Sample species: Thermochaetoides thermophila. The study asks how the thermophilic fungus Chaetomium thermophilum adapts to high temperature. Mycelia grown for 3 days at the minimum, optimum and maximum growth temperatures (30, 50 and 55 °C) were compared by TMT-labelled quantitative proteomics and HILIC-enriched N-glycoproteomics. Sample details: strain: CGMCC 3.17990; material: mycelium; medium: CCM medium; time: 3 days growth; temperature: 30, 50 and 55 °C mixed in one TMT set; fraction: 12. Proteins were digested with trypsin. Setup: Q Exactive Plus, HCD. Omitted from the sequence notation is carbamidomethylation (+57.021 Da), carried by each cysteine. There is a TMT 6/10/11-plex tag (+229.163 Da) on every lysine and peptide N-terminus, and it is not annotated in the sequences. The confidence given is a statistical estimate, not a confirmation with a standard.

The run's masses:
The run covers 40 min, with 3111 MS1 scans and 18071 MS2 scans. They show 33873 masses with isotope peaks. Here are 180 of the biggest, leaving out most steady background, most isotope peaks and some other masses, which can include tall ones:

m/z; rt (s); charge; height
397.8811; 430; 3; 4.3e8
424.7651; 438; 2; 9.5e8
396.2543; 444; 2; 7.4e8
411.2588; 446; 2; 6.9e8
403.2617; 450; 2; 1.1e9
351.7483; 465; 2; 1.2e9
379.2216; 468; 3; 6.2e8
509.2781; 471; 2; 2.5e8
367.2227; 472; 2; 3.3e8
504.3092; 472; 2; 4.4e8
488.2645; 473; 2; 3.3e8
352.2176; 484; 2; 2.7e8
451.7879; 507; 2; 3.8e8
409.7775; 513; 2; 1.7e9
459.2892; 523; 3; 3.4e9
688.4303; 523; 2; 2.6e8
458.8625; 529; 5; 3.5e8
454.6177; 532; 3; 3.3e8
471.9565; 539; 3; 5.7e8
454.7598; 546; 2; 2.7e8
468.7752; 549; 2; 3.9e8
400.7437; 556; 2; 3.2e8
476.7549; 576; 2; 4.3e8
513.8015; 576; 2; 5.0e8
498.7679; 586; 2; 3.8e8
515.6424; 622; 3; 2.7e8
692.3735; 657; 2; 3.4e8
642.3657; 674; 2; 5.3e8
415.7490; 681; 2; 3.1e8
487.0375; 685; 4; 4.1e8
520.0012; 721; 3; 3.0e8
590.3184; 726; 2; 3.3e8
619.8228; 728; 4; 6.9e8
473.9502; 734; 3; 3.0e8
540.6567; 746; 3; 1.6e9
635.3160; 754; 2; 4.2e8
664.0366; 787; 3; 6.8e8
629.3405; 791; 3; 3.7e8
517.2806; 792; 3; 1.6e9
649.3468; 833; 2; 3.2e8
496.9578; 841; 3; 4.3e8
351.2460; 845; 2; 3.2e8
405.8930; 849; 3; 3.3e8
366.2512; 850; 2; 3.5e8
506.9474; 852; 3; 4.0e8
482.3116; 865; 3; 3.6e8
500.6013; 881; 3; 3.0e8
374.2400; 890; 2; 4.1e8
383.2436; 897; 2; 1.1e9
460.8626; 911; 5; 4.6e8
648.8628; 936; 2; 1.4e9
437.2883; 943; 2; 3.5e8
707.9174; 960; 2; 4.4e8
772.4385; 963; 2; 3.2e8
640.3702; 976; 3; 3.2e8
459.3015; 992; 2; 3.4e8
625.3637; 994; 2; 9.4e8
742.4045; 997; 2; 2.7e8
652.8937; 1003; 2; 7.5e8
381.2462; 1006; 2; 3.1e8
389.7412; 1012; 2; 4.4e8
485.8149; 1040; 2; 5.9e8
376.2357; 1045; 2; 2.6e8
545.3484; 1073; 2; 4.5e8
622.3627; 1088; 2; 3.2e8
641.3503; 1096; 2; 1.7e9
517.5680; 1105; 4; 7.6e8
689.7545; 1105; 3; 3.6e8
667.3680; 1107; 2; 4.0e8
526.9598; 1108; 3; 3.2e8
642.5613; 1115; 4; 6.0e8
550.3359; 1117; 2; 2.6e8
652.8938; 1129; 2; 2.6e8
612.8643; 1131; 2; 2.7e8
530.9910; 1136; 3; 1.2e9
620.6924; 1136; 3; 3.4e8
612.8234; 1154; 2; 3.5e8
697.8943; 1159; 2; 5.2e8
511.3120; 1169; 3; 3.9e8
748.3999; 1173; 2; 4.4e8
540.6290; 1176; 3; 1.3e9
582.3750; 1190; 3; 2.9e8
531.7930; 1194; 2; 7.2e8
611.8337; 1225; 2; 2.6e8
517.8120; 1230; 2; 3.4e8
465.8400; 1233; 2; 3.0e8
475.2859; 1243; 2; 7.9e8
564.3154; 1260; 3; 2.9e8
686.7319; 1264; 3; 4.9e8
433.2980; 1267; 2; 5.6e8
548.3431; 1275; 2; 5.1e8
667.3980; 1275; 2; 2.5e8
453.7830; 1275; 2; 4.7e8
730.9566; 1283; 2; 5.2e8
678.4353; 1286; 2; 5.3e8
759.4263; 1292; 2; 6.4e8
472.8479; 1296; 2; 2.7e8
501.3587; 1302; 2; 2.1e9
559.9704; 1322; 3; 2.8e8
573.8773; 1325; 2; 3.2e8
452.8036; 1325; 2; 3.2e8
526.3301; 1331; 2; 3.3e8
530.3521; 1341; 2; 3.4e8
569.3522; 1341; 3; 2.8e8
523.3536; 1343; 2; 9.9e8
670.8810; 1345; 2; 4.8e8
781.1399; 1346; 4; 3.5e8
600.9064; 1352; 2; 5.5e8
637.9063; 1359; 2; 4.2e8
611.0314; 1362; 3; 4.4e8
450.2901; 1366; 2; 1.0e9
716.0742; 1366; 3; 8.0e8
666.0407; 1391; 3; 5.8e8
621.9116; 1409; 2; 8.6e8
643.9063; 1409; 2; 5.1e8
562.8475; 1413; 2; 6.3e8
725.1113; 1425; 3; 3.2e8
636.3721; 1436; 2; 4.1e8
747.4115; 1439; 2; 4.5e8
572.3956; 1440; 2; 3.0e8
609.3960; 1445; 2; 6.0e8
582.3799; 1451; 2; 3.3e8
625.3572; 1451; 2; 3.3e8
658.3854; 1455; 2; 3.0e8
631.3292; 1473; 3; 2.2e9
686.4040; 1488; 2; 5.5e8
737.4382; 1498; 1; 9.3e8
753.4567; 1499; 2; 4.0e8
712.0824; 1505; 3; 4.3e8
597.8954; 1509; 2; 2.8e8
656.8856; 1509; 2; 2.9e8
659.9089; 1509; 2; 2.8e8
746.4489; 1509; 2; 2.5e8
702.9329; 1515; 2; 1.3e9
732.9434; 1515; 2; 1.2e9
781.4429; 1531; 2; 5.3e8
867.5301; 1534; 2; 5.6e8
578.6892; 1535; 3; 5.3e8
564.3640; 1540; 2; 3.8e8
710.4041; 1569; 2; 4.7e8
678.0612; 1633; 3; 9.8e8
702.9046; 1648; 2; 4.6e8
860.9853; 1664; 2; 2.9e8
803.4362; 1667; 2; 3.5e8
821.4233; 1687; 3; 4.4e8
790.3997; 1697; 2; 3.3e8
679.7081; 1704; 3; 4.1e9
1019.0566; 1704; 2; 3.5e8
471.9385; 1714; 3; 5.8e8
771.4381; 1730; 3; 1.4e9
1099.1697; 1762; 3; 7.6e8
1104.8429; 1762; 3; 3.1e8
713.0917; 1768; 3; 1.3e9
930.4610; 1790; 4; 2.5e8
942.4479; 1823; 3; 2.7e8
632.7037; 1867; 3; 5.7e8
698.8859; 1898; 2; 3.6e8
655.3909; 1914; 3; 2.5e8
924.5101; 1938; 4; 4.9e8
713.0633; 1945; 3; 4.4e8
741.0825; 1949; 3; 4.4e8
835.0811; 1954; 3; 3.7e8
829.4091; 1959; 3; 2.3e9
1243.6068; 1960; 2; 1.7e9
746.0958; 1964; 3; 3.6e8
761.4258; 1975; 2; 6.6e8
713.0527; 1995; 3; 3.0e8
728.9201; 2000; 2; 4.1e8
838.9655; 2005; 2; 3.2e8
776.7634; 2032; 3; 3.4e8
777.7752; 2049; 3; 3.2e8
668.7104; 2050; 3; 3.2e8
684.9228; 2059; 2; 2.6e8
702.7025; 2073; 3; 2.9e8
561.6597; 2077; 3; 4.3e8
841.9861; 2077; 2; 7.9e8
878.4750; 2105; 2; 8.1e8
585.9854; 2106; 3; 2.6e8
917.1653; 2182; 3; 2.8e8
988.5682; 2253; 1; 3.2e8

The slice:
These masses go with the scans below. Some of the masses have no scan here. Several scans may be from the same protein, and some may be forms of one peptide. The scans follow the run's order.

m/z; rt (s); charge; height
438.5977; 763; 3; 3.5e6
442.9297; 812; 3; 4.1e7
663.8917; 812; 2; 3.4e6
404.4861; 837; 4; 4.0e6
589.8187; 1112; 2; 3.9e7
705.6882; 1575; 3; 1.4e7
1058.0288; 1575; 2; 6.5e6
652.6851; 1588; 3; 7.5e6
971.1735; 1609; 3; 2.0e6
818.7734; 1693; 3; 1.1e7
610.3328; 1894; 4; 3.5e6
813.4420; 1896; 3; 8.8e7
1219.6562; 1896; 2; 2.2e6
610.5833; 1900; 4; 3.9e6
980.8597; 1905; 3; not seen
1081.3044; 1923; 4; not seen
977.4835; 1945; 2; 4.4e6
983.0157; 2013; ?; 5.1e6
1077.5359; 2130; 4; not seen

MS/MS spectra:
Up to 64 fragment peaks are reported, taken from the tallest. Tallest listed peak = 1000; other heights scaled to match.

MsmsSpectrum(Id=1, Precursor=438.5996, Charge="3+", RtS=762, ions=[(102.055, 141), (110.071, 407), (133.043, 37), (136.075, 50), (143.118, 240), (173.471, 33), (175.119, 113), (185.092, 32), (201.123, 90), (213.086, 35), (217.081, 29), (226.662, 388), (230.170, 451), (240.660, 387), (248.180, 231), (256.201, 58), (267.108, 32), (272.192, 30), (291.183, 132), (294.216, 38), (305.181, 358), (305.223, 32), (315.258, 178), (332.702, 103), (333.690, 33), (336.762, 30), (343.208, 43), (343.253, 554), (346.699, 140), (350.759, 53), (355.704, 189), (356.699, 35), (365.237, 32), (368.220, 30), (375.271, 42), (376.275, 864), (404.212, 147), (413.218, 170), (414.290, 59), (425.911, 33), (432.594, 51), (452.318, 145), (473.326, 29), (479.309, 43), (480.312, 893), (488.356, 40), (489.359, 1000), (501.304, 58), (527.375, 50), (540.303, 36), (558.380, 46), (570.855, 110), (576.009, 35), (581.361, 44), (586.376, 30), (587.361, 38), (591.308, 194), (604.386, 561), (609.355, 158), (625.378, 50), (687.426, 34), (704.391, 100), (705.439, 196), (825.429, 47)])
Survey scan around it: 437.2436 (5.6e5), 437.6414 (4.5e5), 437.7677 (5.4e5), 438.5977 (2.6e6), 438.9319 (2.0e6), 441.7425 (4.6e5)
First choice: IHETN[Deamidated]LK (confidence 0.99)
From: Aconitate hydratase, mitochondrial (CTHT_0048840, G0SB45, Chaetomium thermophilum)
Identified fragments: imm E 102.055, imm H 110.071, internal TN[Deamidated] 217.081, whole tag 230.170, b2++ 240.660, internal HE 267.108, b3++ 305.181, a1 315.258, b1 343.253, b4-H2O++ 346.699, b4++ 355.704, y1 376.275, b5-H2O++ 404.212, b5++ 413.218, precursor-H2O+++ 432.594, a2 452.318, b2 480.312, y2 489.359, a3 581.361, y3-H2O 586.376, y3-NH3 587.361, y3 604.386, b3 609.355, y4-H2O 687.426, y4 705.439, b5 825.429

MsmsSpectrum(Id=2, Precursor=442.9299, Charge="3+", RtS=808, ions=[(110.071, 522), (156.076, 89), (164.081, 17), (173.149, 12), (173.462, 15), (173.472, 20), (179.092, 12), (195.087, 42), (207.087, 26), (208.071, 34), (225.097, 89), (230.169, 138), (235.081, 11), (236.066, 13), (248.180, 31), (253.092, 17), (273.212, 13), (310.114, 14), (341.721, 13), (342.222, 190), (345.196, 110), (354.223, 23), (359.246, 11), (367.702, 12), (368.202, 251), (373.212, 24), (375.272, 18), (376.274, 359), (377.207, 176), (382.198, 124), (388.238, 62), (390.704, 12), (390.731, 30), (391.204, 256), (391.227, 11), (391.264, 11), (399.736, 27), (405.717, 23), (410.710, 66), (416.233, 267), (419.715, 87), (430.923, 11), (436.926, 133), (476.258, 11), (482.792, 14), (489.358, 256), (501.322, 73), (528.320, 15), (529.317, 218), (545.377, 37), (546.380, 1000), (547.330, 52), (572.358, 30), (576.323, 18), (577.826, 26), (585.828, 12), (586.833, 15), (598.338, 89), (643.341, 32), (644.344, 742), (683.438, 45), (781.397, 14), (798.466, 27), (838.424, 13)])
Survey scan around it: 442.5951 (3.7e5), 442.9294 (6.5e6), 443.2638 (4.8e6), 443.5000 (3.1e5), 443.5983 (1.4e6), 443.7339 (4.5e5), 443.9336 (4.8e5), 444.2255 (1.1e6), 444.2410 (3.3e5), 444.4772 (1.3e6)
First choice: DALN[Deamidated]HGLK (confidence 0.99)
From: Aconitate hydratase, mitochondrial (CTHT_0048840, G0SB45, Chaetomium thermophilum)
Identified fragments: imm H 110.071, internal HG 195.087, internal N[Deamidated]H-CO 225.097, whole tag 230.169, internal N[Deamidated]H 253.092, internal N[Deamidated]HG 310.114, y4++ 342.222, b1 345.196, y1-NH3 359.246, y1 376.274, b5-H2O++ 382.198, a2 388.238, b5++ 391.204, y5++ 399.736, b6-H2O++ 410.710, b2 416.233, b6++ 419.715, precursor-H2O+++ 436.926, b7++ 476.258, y2 489.358, a3 501.322, b3 529.317, y3 546.380, b4 644.344, y4 683.438, b5 781.397, y5 798.466, b6 838.424

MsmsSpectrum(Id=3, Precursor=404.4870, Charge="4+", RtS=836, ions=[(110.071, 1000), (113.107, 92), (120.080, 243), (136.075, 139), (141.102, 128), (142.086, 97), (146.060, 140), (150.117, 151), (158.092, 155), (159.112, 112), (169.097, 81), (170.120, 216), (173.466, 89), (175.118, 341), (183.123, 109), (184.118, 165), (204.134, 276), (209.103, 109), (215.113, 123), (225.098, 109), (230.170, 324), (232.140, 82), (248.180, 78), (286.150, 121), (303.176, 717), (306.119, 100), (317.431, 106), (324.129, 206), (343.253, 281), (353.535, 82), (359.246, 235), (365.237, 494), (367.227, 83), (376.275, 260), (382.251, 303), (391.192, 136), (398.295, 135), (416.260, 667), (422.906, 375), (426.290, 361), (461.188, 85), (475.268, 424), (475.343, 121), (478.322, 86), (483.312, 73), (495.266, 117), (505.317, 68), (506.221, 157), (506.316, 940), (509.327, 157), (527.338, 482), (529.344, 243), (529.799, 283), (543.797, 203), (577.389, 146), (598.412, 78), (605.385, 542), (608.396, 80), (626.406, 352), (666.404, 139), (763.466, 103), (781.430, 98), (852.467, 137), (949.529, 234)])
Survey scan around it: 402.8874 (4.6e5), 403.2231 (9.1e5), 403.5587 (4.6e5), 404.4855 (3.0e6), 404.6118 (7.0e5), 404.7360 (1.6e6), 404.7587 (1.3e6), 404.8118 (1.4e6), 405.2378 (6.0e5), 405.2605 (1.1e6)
First choice: PVTVHADHLIAGR (confidence 0.99)
From: Aconitate hydratase, mitochondrial (CTHT_0048840, G0SB45, Chaetomium thermophilum)
Identified fragments: imm H 110.071, y1-NH3 158.092, y1 175.118, internal HA 209.103, y2-NH3 215.113, whole tag 230.170, y2 232.140, y3-NH3 286.150, y3 303.176, internal HAD 324.129, a2 398.295, y4 416.260, b2 426.290, internal HADH 461.188, b7++ 475.268, y9++ 495.266, b3-H2O 509.327, b3 527.338, y5 529.344, b8++ 543.797, a4 598.412, b4-H2O 608.396, b4 626.406, y6 666.404, b5 763.466, y7 781.430, y8 852.467, b7 949.529

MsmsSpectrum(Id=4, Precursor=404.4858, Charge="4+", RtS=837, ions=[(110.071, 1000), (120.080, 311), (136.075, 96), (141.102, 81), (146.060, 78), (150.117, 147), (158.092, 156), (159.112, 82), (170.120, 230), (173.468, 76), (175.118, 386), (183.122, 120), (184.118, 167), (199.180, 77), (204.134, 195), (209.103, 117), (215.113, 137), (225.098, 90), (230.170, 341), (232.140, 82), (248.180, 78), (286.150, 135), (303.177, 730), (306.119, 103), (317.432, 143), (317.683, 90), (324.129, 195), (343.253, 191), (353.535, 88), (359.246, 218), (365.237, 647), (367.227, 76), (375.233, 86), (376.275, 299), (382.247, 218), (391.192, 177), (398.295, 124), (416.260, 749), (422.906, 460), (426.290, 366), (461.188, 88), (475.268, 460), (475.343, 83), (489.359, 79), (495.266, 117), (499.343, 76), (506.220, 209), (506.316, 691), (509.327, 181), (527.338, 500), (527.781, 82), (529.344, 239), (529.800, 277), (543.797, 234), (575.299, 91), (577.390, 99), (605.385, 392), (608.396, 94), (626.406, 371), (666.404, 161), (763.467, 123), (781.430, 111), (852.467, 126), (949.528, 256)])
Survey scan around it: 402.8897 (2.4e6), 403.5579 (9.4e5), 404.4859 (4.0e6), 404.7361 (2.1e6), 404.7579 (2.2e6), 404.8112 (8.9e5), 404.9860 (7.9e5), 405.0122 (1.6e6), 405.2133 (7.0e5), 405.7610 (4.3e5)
Same precursor as scan 3 and at about the same time. Shared peaks include that scan's y2, y3, y4, y5, y6, y7, y8 and y9++.
First choice: PVTVHADHLIAGR (confidence 0.99)
From: Aconitate hydratase, mitochondrial (CTHT_0048840, G0SB45, Chaetomium thermophilum)
Identified fragments: imm H 110.071, y1-NH3 158.092, y1 175.118, internal HA 209.103, y2-NH3 215.113, whole tag 230.170, y2 232.140, y3-NH3 286.150, y3 303.177, internal HAD 324.129, a2 398.295, y4 416.260, b2 426.290, internal HADH 461.188, b7++ 475.268, y9++ 495.266, a3 499.343, b3-H2O 509.327, b3 527.338, y5 529.344, b8++ 543.797, b4-H2O 608.396, b4 626.406, y6 666.404, b5 763.467, y7 781.430, y8 852.467, b7 949.528

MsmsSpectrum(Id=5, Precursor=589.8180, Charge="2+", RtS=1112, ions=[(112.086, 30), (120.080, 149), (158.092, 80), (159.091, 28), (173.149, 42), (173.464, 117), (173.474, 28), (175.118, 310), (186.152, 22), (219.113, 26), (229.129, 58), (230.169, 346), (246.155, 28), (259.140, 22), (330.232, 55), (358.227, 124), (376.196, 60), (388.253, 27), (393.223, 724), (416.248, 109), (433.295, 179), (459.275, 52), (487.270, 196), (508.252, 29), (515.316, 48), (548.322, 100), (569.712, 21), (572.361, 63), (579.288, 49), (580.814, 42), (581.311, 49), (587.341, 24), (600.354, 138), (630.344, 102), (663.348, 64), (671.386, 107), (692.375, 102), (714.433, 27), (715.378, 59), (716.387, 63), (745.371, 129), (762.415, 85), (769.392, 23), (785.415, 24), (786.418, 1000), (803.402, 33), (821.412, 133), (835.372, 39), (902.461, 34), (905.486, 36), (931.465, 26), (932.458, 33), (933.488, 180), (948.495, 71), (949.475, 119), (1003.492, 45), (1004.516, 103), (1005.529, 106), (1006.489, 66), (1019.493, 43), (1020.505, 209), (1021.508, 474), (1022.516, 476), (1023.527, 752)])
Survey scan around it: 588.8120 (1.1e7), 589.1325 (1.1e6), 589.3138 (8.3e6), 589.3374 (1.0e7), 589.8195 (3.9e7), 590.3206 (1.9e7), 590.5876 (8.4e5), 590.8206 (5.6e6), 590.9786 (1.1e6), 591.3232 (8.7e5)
First choice: QEIADFAR (confidence 0.99)
From: Aconitate hydratase, mitochondrial (CTHT_0048840, G0SB45, Chaetomium thermophilum)
Identified fragments: imm R-NH3 112.086, imm F 120.080, y1-NH3 158.092, y1 175.118, internal FA 219.113, y2-NH3 229.129, whole tag 230.169, y2 246.155, a1 330.232, b1 358.227, y3-NH3 376.196, y3 393.223, a2 459.275, b2 487.270, y4 508.252, a3 572.361, y5 579.288, precursor-H2O++ 580.814, precursor-NH3++ 581.311, b3 600.354, b4 671.386, y6 692.375, b5-NH3 769.392, b5 786.418, y7-H2O 803.402, y7 821.412, a6 905.486, b6 933.488, b7 1004.516

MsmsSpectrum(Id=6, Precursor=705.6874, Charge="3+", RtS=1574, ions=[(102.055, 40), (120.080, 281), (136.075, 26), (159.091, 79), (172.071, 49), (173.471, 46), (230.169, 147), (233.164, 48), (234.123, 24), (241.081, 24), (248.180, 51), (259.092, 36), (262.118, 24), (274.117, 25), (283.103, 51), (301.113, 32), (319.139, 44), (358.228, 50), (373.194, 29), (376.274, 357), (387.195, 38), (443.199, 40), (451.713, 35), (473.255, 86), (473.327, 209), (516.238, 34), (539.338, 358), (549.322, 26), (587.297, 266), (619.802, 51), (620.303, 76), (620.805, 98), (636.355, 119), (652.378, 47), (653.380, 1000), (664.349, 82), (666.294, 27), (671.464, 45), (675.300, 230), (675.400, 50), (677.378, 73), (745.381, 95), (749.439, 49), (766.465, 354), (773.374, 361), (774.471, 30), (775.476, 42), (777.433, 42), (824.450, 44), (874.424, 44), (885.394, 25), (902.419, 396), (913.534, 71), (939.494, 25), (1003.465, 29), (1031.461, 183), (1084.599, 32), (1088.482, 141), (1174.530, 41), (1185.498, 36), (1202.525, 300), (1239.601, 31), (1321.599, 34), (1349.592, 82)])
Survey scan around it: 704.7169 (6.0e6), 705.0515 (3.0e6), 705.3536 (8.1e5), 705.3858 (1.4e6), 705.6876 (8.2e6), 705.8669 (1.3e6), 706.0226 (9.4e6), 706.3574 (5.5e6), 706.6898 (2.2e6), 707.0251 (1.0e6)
First choice: QN[Deamidated]NWEEGNFINYK (confidence 0.95)
From: Aconitate hydratase, mitochondrial (CTHT_0048840, G0SB45, Chaetomium thermophilum)
Identified fragments: imm E 102.055, imm F 120.080, imm Y 136.075, imm W 159.091, internal GN 172.071, whole tag 230.169, internal NF-CO 234.123, internal EE-H2O 241.081, internal EE 259.092, internal NF 262.118, internal EGN-H2O 283.103, internal EGN 301.113, internal GNF 319.139, b1 358.228, y1 376.274, b2 473.255, y2 539.338, b3 587.297, y3-NH3 636.355, y3 653.380, a4 745.381, y4-NH3 749.439, y4 766.465, b4 773.374, a5 874.424, b5-NH3 885.394, b5 902.419, y5 913.534, a6 1003.465, b6 1031.461, y7 1084.599, b7 1088.482, a8 1174.530, b8-NH3 1185.498, b8 1202.525, a9 1321.599, b9 1349.592

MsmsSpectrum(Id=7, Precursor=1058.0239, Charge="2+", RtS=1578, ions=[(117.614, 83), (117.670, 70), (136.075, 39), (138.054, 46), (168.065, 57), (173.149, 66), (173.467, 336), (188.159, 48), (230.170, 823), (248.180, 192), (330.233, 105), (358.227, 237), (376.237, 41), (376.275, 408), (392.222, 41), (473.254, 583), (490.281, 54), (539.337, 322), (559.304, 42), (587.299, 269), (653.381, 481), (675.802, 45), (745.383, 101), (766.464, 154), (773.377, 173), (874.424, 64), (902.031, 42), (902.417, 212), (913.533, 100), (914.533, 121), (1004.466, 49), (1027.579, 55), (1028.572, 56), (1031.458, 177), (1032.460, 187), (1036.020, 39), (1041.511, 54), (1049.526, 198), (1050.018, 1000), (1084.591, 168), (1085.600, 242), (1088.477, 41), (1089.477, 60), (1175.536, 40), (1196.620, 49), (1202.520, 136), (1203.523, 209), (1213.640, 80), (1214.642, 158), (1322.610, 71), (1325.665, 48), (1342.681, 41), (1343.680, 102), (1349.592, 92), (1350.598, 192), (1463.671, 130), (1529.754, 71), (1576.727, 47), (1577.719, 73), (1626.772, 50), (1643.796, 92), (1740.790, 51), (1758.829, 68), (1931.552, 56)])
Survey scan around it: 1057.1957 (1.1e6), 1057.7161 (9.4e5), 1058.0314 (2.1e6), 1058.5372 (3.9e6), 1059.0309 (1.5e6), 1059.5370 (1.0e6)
The same neutral mass as scan 6, at another charge and at about the same time. The peaks in common include that scan's b8, b9, y1, y2, y3, y4, y5 and y7.
First choice: QN[Deamidated]NWEEGNFINYK (confidence 0.98)
From: Aconitate hydratase, mitochondrial (CTHT_0048840, G0SB45, Chaetomium thermophilum)
Identified fragments: imm Y 136.075, whole tag 230.170, a1 330.233, b1 358.227, y1 376.275, b2 473.254, y2 539.337, a3 559.304, b3 587.299, y3 653.381, a4 745.383, y4 766.464, b4 773.377, a5 874.424, b5 902.417, y5 913.533, y6 1027.579, b6 1031.458, b6 isotope 1032.460, y7 1084.591, b7 1088.477, y8-NH3 1196.620, b8 1202.520, y8 1213.640, y9-NH3 1325.665, y9 1342.681, b9 1349.592, b11 1576.727, b11 isotope 1577.719, y12-NH3 1740.790

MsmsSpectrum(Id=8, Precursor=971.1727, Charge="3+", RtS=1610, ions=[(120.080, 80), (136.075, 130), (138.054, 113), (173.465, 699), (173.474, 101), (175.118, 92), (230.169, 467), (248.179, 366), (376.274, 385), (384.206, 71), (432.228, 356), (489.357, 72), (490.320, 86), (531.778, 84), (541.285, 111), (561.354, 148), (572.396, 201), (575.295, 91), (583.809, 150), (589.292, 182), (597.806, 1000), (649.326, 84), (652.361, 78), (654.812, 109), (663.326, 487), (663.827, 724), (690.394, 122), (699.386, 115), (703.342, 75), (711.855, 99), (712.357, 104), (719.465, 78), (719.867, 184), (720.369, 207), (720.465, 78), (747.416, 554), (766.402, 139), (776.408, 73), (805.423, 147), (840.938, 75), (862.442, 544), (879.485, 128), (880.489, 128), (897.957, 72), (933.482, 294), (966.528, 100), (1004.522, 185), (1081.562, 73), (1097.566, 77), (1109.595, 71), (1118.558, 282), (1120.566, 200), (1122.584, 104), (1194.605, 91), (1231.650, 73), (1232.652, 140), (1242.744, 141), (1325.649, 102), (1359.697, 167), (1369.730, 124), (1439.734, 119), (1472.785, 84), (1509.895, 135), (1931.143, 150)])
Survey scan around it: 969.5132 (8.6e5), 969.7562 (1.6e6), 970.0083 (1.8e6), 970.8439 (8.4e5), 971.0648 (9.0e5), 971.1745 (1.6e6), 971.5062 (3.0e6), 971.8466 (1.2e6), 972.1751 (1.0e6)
First choice: GHLDNISNNMLIGAINAAN[Deamidated]GEANK picked at isotope +1 (confidence 0.90)
From: Aconitate hydratase, mitochondrial (CTHT_0048840, G0SB45, Chaetomium thermophilum)
Identified fragments: whole tag 230.169, y1 376.274, y2 490.320, b8-H2O++ 531.778, y3 561.354, b9-NH3++ 589.292, b9++ 597.806, b4 652.361, b10-NH3++ 654.812, b10++ 663.326, b10++ isotope 663.827, y4 690.394, b11++ 719.867, b11++ isotope 720.369, y5 747.416, b5 766.402, b12++ 776.408, y6 862.442, b6 879.485, b6 isotope 880.489, y7 933.482, b7 966.528, y8 1004.522, y9 1118.558, b9 1194.605, y10 1231.650, y10 isotope 1232.652, b10 1325.649, y12 1359.697, y13 1472.785

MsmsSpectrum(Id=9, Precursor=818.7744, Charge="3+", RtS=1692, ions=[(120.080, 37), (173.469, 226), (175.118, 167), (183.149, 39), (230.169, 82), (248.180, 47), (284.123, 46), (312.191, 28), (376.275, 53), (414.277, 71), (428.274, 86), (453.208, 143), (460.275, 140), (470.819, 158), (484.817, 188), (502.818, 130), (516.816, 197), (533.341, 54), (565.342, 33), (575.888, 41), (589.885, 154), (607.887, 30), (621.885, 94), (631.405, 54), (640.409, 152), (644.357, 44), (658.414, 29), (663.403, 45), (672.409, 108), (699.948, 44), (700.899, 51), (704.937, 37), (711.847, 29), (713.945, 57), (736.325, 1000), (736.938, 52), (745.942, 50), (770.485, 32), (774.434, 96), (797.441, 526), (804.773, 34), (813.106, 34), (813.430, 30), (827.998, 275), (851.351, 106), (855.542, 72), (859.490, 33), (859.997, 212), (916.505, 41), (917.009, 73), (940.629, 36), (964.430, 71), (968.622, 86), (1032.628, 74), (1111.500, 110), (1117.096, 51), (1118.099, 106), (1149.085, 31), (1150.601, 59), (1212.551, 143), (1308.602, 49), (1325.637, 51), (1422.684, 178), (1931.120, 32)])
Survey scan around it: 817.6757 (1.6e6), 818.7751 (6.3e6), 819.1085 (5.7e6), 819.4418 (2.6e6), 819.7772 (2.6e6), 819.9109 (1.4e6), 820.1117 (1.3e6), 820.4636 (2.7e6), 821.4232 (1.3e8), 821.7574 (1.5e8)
First choice: KQGM[Oxidation]LPLTFIDPADYDR (confidence 0.99)
From: Aconitate hydratase, mitochondrial (CTHT_0048840, G0SB45, Chaetomium thermophilum)
Identified fragments: imm F 120.080, y1 175.118, whole tag 230.169, internal DPA 284.123, internal PLT 312.191, y3 453.208, b4++ 460.275, b5++ 516.816, b6++ 565.342, b7++ 621.885, b8-H2O++ 663.403, b8++ 672.409, y12++ 711.847, y6 736.325, b9-H2O++ 736.938, b9++ 745.942, precursor-CH4SO+++ 797.441, y7 851.351, b4-CH4SO 855.542, b11++ 859.997, y8 964.430, b5-CH4SO 968.622, b5 1032.628, y9 1111.500, y10 1212.551, y11-NH3 1308.602, y11 1325.637, y12 1422.684

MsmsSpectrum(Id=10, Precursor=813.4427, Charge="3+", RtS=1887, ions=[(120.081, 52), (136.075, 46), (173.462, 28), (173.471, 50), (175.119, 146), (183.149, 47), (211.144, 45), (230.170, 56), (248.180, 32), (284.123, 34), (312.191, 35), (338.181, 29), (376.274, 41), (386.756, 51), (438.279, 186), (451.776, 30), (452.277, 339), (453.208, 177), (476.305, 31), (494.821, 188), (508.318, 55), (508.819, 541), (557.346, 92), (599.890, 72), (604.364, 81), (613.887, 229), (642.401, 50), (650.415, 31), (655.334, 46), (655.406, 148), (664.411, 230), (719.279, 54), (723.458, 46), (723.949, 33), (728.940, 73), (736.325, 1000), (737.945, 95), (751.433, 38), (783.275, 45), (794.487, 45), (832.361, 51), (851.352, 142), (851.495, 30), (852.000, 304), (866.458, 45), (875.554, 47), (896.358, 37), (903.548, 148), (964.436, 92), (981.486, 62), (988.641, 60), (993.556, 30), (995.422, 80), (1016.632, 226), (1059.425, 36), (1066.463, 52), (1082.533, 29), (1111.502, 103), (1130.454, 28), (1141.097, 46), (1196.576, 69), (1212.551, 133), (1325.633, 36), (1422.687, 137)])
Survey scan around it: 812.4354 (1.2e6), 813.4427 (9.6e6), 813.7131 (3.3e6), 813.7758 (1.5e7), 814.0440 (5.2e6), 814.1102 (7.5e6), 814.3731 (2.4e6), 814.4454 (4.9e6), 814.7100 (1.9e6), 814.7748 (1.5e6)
Against scan 9, this peptide measures about 16.00 Da lighter. Shared peaks include scan 9's y3, y6, y7, y8, y9, y10, y11 and y12. Moved by the same mass, divided by the ion's charge: that scan's b4++ to 452.277, b5 to 1016.632, b5++ to 508.819, b6++ to 557.346, b7++ to 613.887.
First choice: KQGMLPLTFIDPADYDR (confidence 0.99)
From: Aconitate hydratase, mitochondrial (CTHT_0048840, G0SB45, Chaetomium thermophilum)
Identified fragments: imm F 120.081, imm Y 136.075, y1 175.119, internal LP-CO 183.149, internal LP 211.144, whole tag 230.170, internal DPA 284.123, internal PLT 312.191, b3++ 386.756, b4++ 452.277, y3 453.208, b5++ 508.819, b6++ 557.346, b7++ 613.887, b8-H2O++ 655.406, b8++ 664.411, b9-H2O++ 728.940, y6 736.325, b9++ 737.945, b10++ 794.487, y7 851.352, b11++ 852.000, a4 875.554, b4 903.548, y8 964.436, a5 988.641, b14++ 993.556, b5 1016.632, y9 1111.502, y10 1212.551, y11 1325.633, y12 1422.687

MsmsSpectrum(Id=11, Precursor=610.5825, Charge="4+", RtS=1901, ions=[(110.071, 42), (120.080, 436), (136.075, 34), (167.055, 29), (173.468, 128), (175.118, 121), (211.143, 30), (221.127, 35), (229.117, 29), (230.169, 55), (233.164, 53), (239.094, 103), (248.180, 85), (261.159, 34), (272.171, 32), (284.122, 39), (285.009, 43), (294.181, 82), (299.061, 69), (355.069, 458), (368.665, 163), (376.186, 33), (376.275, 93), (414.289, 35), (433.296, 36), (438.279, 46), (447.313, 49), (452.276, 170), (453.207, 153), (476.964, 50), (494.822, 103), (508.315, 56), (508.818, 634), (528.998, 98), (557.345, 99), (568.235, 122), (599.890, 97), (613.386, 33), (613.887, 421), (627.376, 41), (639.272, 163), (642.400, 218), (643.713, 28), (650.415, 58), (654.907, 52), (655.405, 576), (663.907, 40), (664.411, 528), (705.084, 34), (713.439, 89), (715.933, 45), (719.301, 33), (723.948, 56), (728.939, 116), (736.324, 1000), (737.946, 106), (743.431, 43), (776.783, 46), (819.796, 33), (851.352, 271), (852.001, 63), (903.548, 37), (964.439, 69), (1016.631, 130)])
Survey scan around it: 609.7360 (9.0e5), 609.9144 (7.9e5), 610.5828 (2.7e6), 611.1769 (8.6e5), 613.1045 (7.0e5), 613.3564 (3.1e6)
First choice: KQGMLPLTFIDPADYDR picked at isotope +1 (confidence 0.99)
From: Aconitate hydratase, mitochondrial (CTHT_0048840, G0SB45, Chaetomium thermophilum)
Identified fragments: imm F 120.080, imm Y 136.075, y1 175.118, internal LP 211.143, internal ID 229.117, whole tag 230.169, internal FI-CO 233.164, internal FI 261.159, internal DPA 284.122, y6++ 368.665, internal FID 376.186, b4++ 452.276, y3 453.207, b5++ 508.818, b6++ 557.345, y4 568.235, b7++ 613.887, y5 639.272, b8-H2O++ 655.405, b8++ 664.411, y6-NH3 719.301, b9-H2O++ 728.939, y6 736.324, b9++ 737.946, y7 851.352, b11++ 852.001, b4 903.548, y8 964.439, b5 1016.631

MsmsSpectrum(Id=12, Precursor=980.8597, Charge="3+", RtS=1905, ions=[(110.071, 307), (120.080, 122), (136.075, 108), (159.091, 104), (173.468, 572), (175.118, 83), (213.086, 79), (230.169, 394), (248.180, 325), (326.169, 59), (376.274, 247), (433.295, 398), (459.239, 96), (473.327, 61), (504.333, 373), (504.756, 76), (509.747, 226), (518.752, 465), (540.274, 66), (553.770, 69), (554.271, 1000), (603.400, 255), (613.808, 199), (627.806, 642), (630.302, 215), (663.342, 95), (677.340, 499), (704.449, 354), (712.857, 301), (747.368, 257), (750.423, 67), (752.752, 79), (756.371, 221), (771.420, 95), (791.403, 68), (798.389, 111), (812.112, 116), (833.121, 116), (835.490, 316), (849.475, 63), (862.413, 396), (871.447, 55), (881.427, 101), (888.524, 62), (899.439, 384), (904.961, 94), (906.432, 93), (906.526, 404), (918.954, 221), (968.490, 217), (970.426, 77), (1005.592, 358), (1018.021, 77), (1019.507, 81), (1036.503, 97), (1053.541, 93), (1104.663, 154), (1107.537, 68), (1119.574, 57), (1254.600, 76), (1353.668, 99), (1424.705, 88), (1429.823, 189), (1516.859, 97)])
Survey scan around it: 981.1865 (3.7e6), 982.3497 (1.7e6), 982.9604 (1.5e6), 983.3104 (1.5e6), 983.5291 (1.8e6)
First choice: NDGNPATHAFVASPDIVVAMTVAGK (confidence 0.99)
From: Aconitate hydratase, mitochondrial (CTHT_0048840, G0SB45, Chaetomium thermophilum)
Identified fragments: imm H 110.071, imm F 120.080, internal PD 213.086, whole tag 230.169, internal PDI 326.169, y1 376.274, y2 433.295, b2 459.239, y3 504.333, b8-H2O++ 509.747, b8++ 518.752, b9++ 554.271, y4 603.400, b10++ 627.806, b4 630.302, b11++ 677.340, y5 704.449, b12++ 712.857, b13-H2O++ 747.368, y13-NH3++ 750.423, b13++ 756.371, b6 798.389, y6 835.490, b15++ 862.413, a7 871.447, b7-H2O 881.427, b7 899.439, y7 906.526, b16++ 918.954, b17++ 968.490, y8 1005.592, b18++ 1018.021, b8 1036.503, b19++ 1053.541, y9 1104.663, b9 1107.537, b10 1254.600, b11 1353.668, b12 1424.705, y12 1429.823, y13 1516.859

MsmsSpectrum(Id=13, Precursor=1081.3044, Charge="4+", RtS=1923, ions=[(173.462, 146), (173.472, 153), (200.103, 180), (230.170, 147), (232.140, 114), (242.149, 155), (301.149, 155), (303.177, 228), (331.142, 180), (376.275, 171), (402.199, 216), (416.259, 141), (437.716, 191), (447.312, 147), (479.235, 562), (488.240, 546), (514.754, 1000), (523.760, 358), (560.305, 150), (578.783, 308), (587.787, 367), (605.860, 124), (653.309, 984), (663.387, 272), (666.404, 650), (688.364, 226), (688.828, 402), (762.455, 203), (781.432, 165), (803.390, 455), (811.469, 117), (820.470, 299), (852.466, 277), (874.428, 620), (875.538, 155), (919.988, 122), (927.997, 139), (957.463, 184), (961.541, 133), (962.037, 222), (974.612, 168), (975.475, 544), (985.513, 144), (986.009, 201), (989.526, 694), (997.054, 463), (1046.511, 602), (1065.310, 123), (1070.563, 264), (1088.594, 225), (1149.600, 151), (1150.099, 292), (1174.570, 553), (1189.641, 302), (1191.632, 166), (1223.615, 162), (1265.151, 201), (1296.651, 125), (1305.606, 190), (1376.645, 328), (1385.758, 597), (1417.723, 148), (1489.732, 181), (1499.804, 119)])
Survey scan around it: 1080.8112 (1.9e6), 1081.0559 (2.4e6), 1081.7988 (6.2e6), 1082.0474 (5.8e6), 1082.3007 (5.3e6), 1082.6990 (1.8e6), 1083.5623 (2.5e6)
Against scan 3, this peptide measures about 2707.27 Da heavier. Shared peaks include that scan's y2, y3, y4, y6, y7 and y8.
First choice: VACQDATAQMAILQFM[Oxidation]SAGLDQVQNPVTVHADHLIAGR (confidence 0.90)
From: Aconitate hydratase, mitochondrial (CTHT_0048840, G0SB45, Chaetomium thermophilum)
Identified fragments: internal AQ 200.103, whole tag 230.170, y2 232.140, internal LQ 242.149, internal TAQ 301.149, y3 303.177, internal AQM 331.142, y4 416.259, b3 560.305, y6 666.404, b4 688.364, y7 781.432, b5 803.390, y8 852.466, b6 874.428, y17++ 927.997, b7-H2O 957.463, b7 975.475, y18++ 985.513, y18++ isotope 986.009, y9 989.526, b8 1046.511, y20++ 1070.563, y10 1088.594, y22++ 1149.600, y22++ isotope 1150.099, b9 1174.570, y11 1189.641, y24++ 1296.651, b10 1305.606, b11 1376.645, y13 1385.758, b12 1489.732, y14 1499.804

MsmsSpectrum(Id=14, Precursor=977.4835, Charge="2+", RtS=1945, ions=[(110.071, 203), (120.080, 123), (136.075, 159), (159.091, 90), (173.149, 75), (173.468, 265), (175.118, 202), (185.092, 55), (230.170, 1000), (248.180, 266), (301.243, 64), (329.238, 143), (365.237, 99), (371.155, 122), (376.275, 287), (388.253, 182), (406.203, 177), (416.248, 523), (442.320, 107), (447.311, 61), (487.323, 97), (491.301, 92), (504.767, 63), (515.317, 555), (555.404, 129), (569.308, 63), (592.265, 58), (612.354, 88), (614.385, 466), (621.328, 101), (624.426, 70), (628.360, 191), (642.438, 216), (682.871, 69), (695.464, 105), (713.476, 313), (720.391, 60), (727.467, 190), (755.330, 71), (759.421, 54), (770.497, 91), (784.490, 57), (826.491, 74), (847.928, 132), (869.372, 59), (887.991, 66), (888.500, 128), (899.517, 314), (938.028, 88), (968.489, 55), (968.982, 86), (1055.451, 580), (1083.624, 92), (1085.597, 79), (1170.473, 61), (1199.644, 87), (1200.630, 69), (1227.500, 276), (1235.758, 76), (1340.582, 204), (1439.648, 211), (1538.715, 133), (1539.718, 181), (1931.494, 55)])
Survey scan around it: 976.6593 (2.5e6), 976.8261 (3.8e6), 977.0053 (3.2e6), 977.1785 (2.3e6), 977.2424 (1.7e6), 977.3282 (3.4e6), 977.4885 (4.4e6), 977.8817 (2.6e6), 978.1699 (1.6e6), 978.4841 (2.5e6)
First choice: WVVIGDWNYGEGSSR (confidence 0.99)
From: Aconitate hydratase, mitochondrial (CTHT_0048840, G0SB45, Chaetomium thermophilum)
Identified fragments: imm Y 136.075, imm W 159.091, y1 175.118, whole tag 230.170, a1 388.253, y4 406.203, b1 416.248, a2 487.323, b2 515.317, y6 592.265, b3 614.385, b4 727.467, y7 755.330, b5 784.490, y8 869.372, b6 899.517, y9 1055.451, b7 1085.597, y10 1170.473, b8 1199.644, y11 1227.500, y12 1340.582, y13 1439.648, y14 1538.715, y14 isotope 1539.718

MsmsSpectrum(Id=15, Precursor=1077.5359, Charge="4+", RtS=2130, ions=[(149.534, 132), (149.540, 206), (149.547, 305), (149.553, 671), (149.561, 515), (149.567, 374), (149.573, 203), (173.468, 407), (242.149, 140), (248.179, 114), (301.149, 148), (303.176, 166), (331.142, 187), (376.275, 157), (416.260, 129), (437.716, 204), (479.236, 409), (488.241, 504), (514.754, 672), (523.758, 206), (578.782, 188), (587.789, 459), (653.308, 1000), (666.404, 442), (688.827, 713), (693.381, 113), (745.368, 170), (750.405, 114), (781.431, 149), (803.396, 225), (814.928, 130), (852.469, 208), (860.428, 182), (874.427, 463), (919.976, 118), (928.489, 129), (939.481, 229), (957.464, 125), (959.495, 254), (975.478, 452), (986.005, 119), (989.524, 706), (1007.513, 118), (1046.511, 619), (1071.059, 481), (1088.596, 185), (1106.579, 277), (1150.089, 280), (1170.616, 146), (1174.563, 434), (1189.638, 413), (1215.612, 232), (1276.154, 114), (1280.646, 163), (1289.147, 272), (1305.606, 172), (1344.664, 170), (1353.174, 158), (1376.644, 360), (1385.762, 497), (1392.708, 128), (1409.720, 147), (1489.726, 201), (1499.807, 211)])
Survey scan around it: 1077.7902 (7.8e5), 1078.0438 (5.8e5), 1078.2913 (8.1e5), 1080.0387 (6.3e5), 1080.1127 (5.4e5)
Compared with scan 13, this peptide measures about 15.07 Da lighter. The peaks in common include that scan's y6, y7, y8, y9, y10, y11, y13 and y14.
First choice: VACQDATAQMAILQFMSAGLDQVQ[Deamidated]NPVTVHADHLIAGR (confidence 0.70); alternatively VACQDATAQMAILQFMSAGLDQVQN[Deamidated]PVTVHADHLIAGR (confidence 0.10); alternatively VACQDATAQMAILQFMSAGLDQ[Deamidated]VQNPVTVHADHLIAGR (confidence 0.05)
From: Aconitate hydratase, mitochondrial (CTHT_0048840, G0SB45, Chaetomium thermophilum)
Identified fragments (best match): internal LQ 242.149, internal TAQ 301.149, y3 303.176, internal AQM 331.142, y4 416.260, y6 666.404, y13++ 693.381, y14++ 750.405, y7 781.431, b5 803.396, y15++ 814.928, y8 852.469, b6 874.427, y17-NH3++ 919.976, y17++ 928.489, b7-H2O 957.464, b7 975.478, y18++ 986.005, y9 989.524, b8 1046.511, y20++ 1071.059, y10 1088.596, y21++ 1106.579, y22++ 1150.089, b9 1174.563, y11 1189.638, y23++ 1215.612, y24++ 1289.147, b10 1305.606, y25-NH3++ 1344.664, y25++ 1353.174, b11 1376.644, y13 1385.762, y26++ 1409.720, b12 1489.726, y14 1499.807

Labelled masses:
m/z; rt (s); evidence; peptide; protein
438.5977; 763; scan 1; IHETN[Deamidated]LK; Aconitate hydratase, mitochondrial (G0SB45)
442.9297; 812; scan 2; DALN[Deamidated]HGLK; Aconitate hydratase, mitochondrial (G0SB45)
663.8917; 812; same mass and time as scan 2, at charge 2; DALN[Deamidated]HGLK; Aconitate hydratase, mitochondrial (G0SB45)
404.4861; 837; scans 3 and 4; PVTVHADHLIAGR; Aconitate hydratase, mitochondrial (G0SB45)
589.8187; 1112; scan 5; QEIADFAR; Aconitate hydratase, mitochondrial (G0SB45)
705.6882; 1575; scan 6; QN[Deamidated]NWEEGNFINYK; Aconitate hydratase, mitochondrial (G0SB45)
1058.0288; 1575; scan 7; QN[Deamidated]NWEEGNFINYK; Aconitate hydratase, mitochondrial (G0SB45)
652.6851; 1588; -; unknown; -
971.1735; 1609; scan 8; GHLDNISNNMLIGAINAAN[Deamidated]GEANK picked at isotope +1; Aconitate hydratase, mitochondrial (G0SB45)
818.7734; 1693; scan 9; KQGM[Oxidation]LPLTFIDPADYDR; Aconitate hydratase, mitochondrial (G0SB45)
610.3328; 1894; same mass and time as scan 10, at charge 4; KQGMLPLTFIDPADYDR; Aconitate hydratase, mitochondrial (G0SB45)
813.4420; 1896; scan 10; KQGMLPLTFIDPADYDR; Aconitate hydratase, mitochondrial (G0SB45)
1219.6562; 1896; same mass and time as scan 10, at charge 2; KQGMLPLTFIDPADYDR; Aconitate hydratase, mitochondrial (G0SB45)
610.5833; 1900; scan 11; KQGMLPLTFIDPADYDR picked at isotope +1; Aconitate hydratase, mitochondrial (G0SB45)
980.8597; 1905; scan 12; NDGNPATHAFVASPDIVVAMTVAGK; Aconitate hydratase, mitochondrial (G0SB45)
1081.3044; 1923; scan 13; VACQDATAQMAILQFM[Oxidation]SAGLDQVQNPVTVHADHLIAGR; Aconitate hydratase, mitochondrial (G0SB45)
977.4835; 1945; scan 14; WVVIGDWNYGEGSSR; Aconitate hydratase, mitochondrial (G0SB45)
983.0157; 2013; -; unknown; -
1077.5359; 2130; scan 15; VACQDATAQMAILQFMSAGLDQVQ[Deamidated]NPVTVHADHLIAGR (site uncertain); Aconitate hydratase, mitochondrial (G0SB45)

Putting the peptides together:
- Scans 1, 2, 3, 4, 5, 6, 7, 8, 9, 10, 11, 12, 13, 14 and 15: 10 peptides of Aconitate hydratase, mitochondrial (CTHT_0048840, G0SB45, Chaetomium thermophilum). These scans cover residues 40-52, 102-139, 297-304, 386-393, 464-488, 592-615, 641-655 and 678-701 of its 764 residues.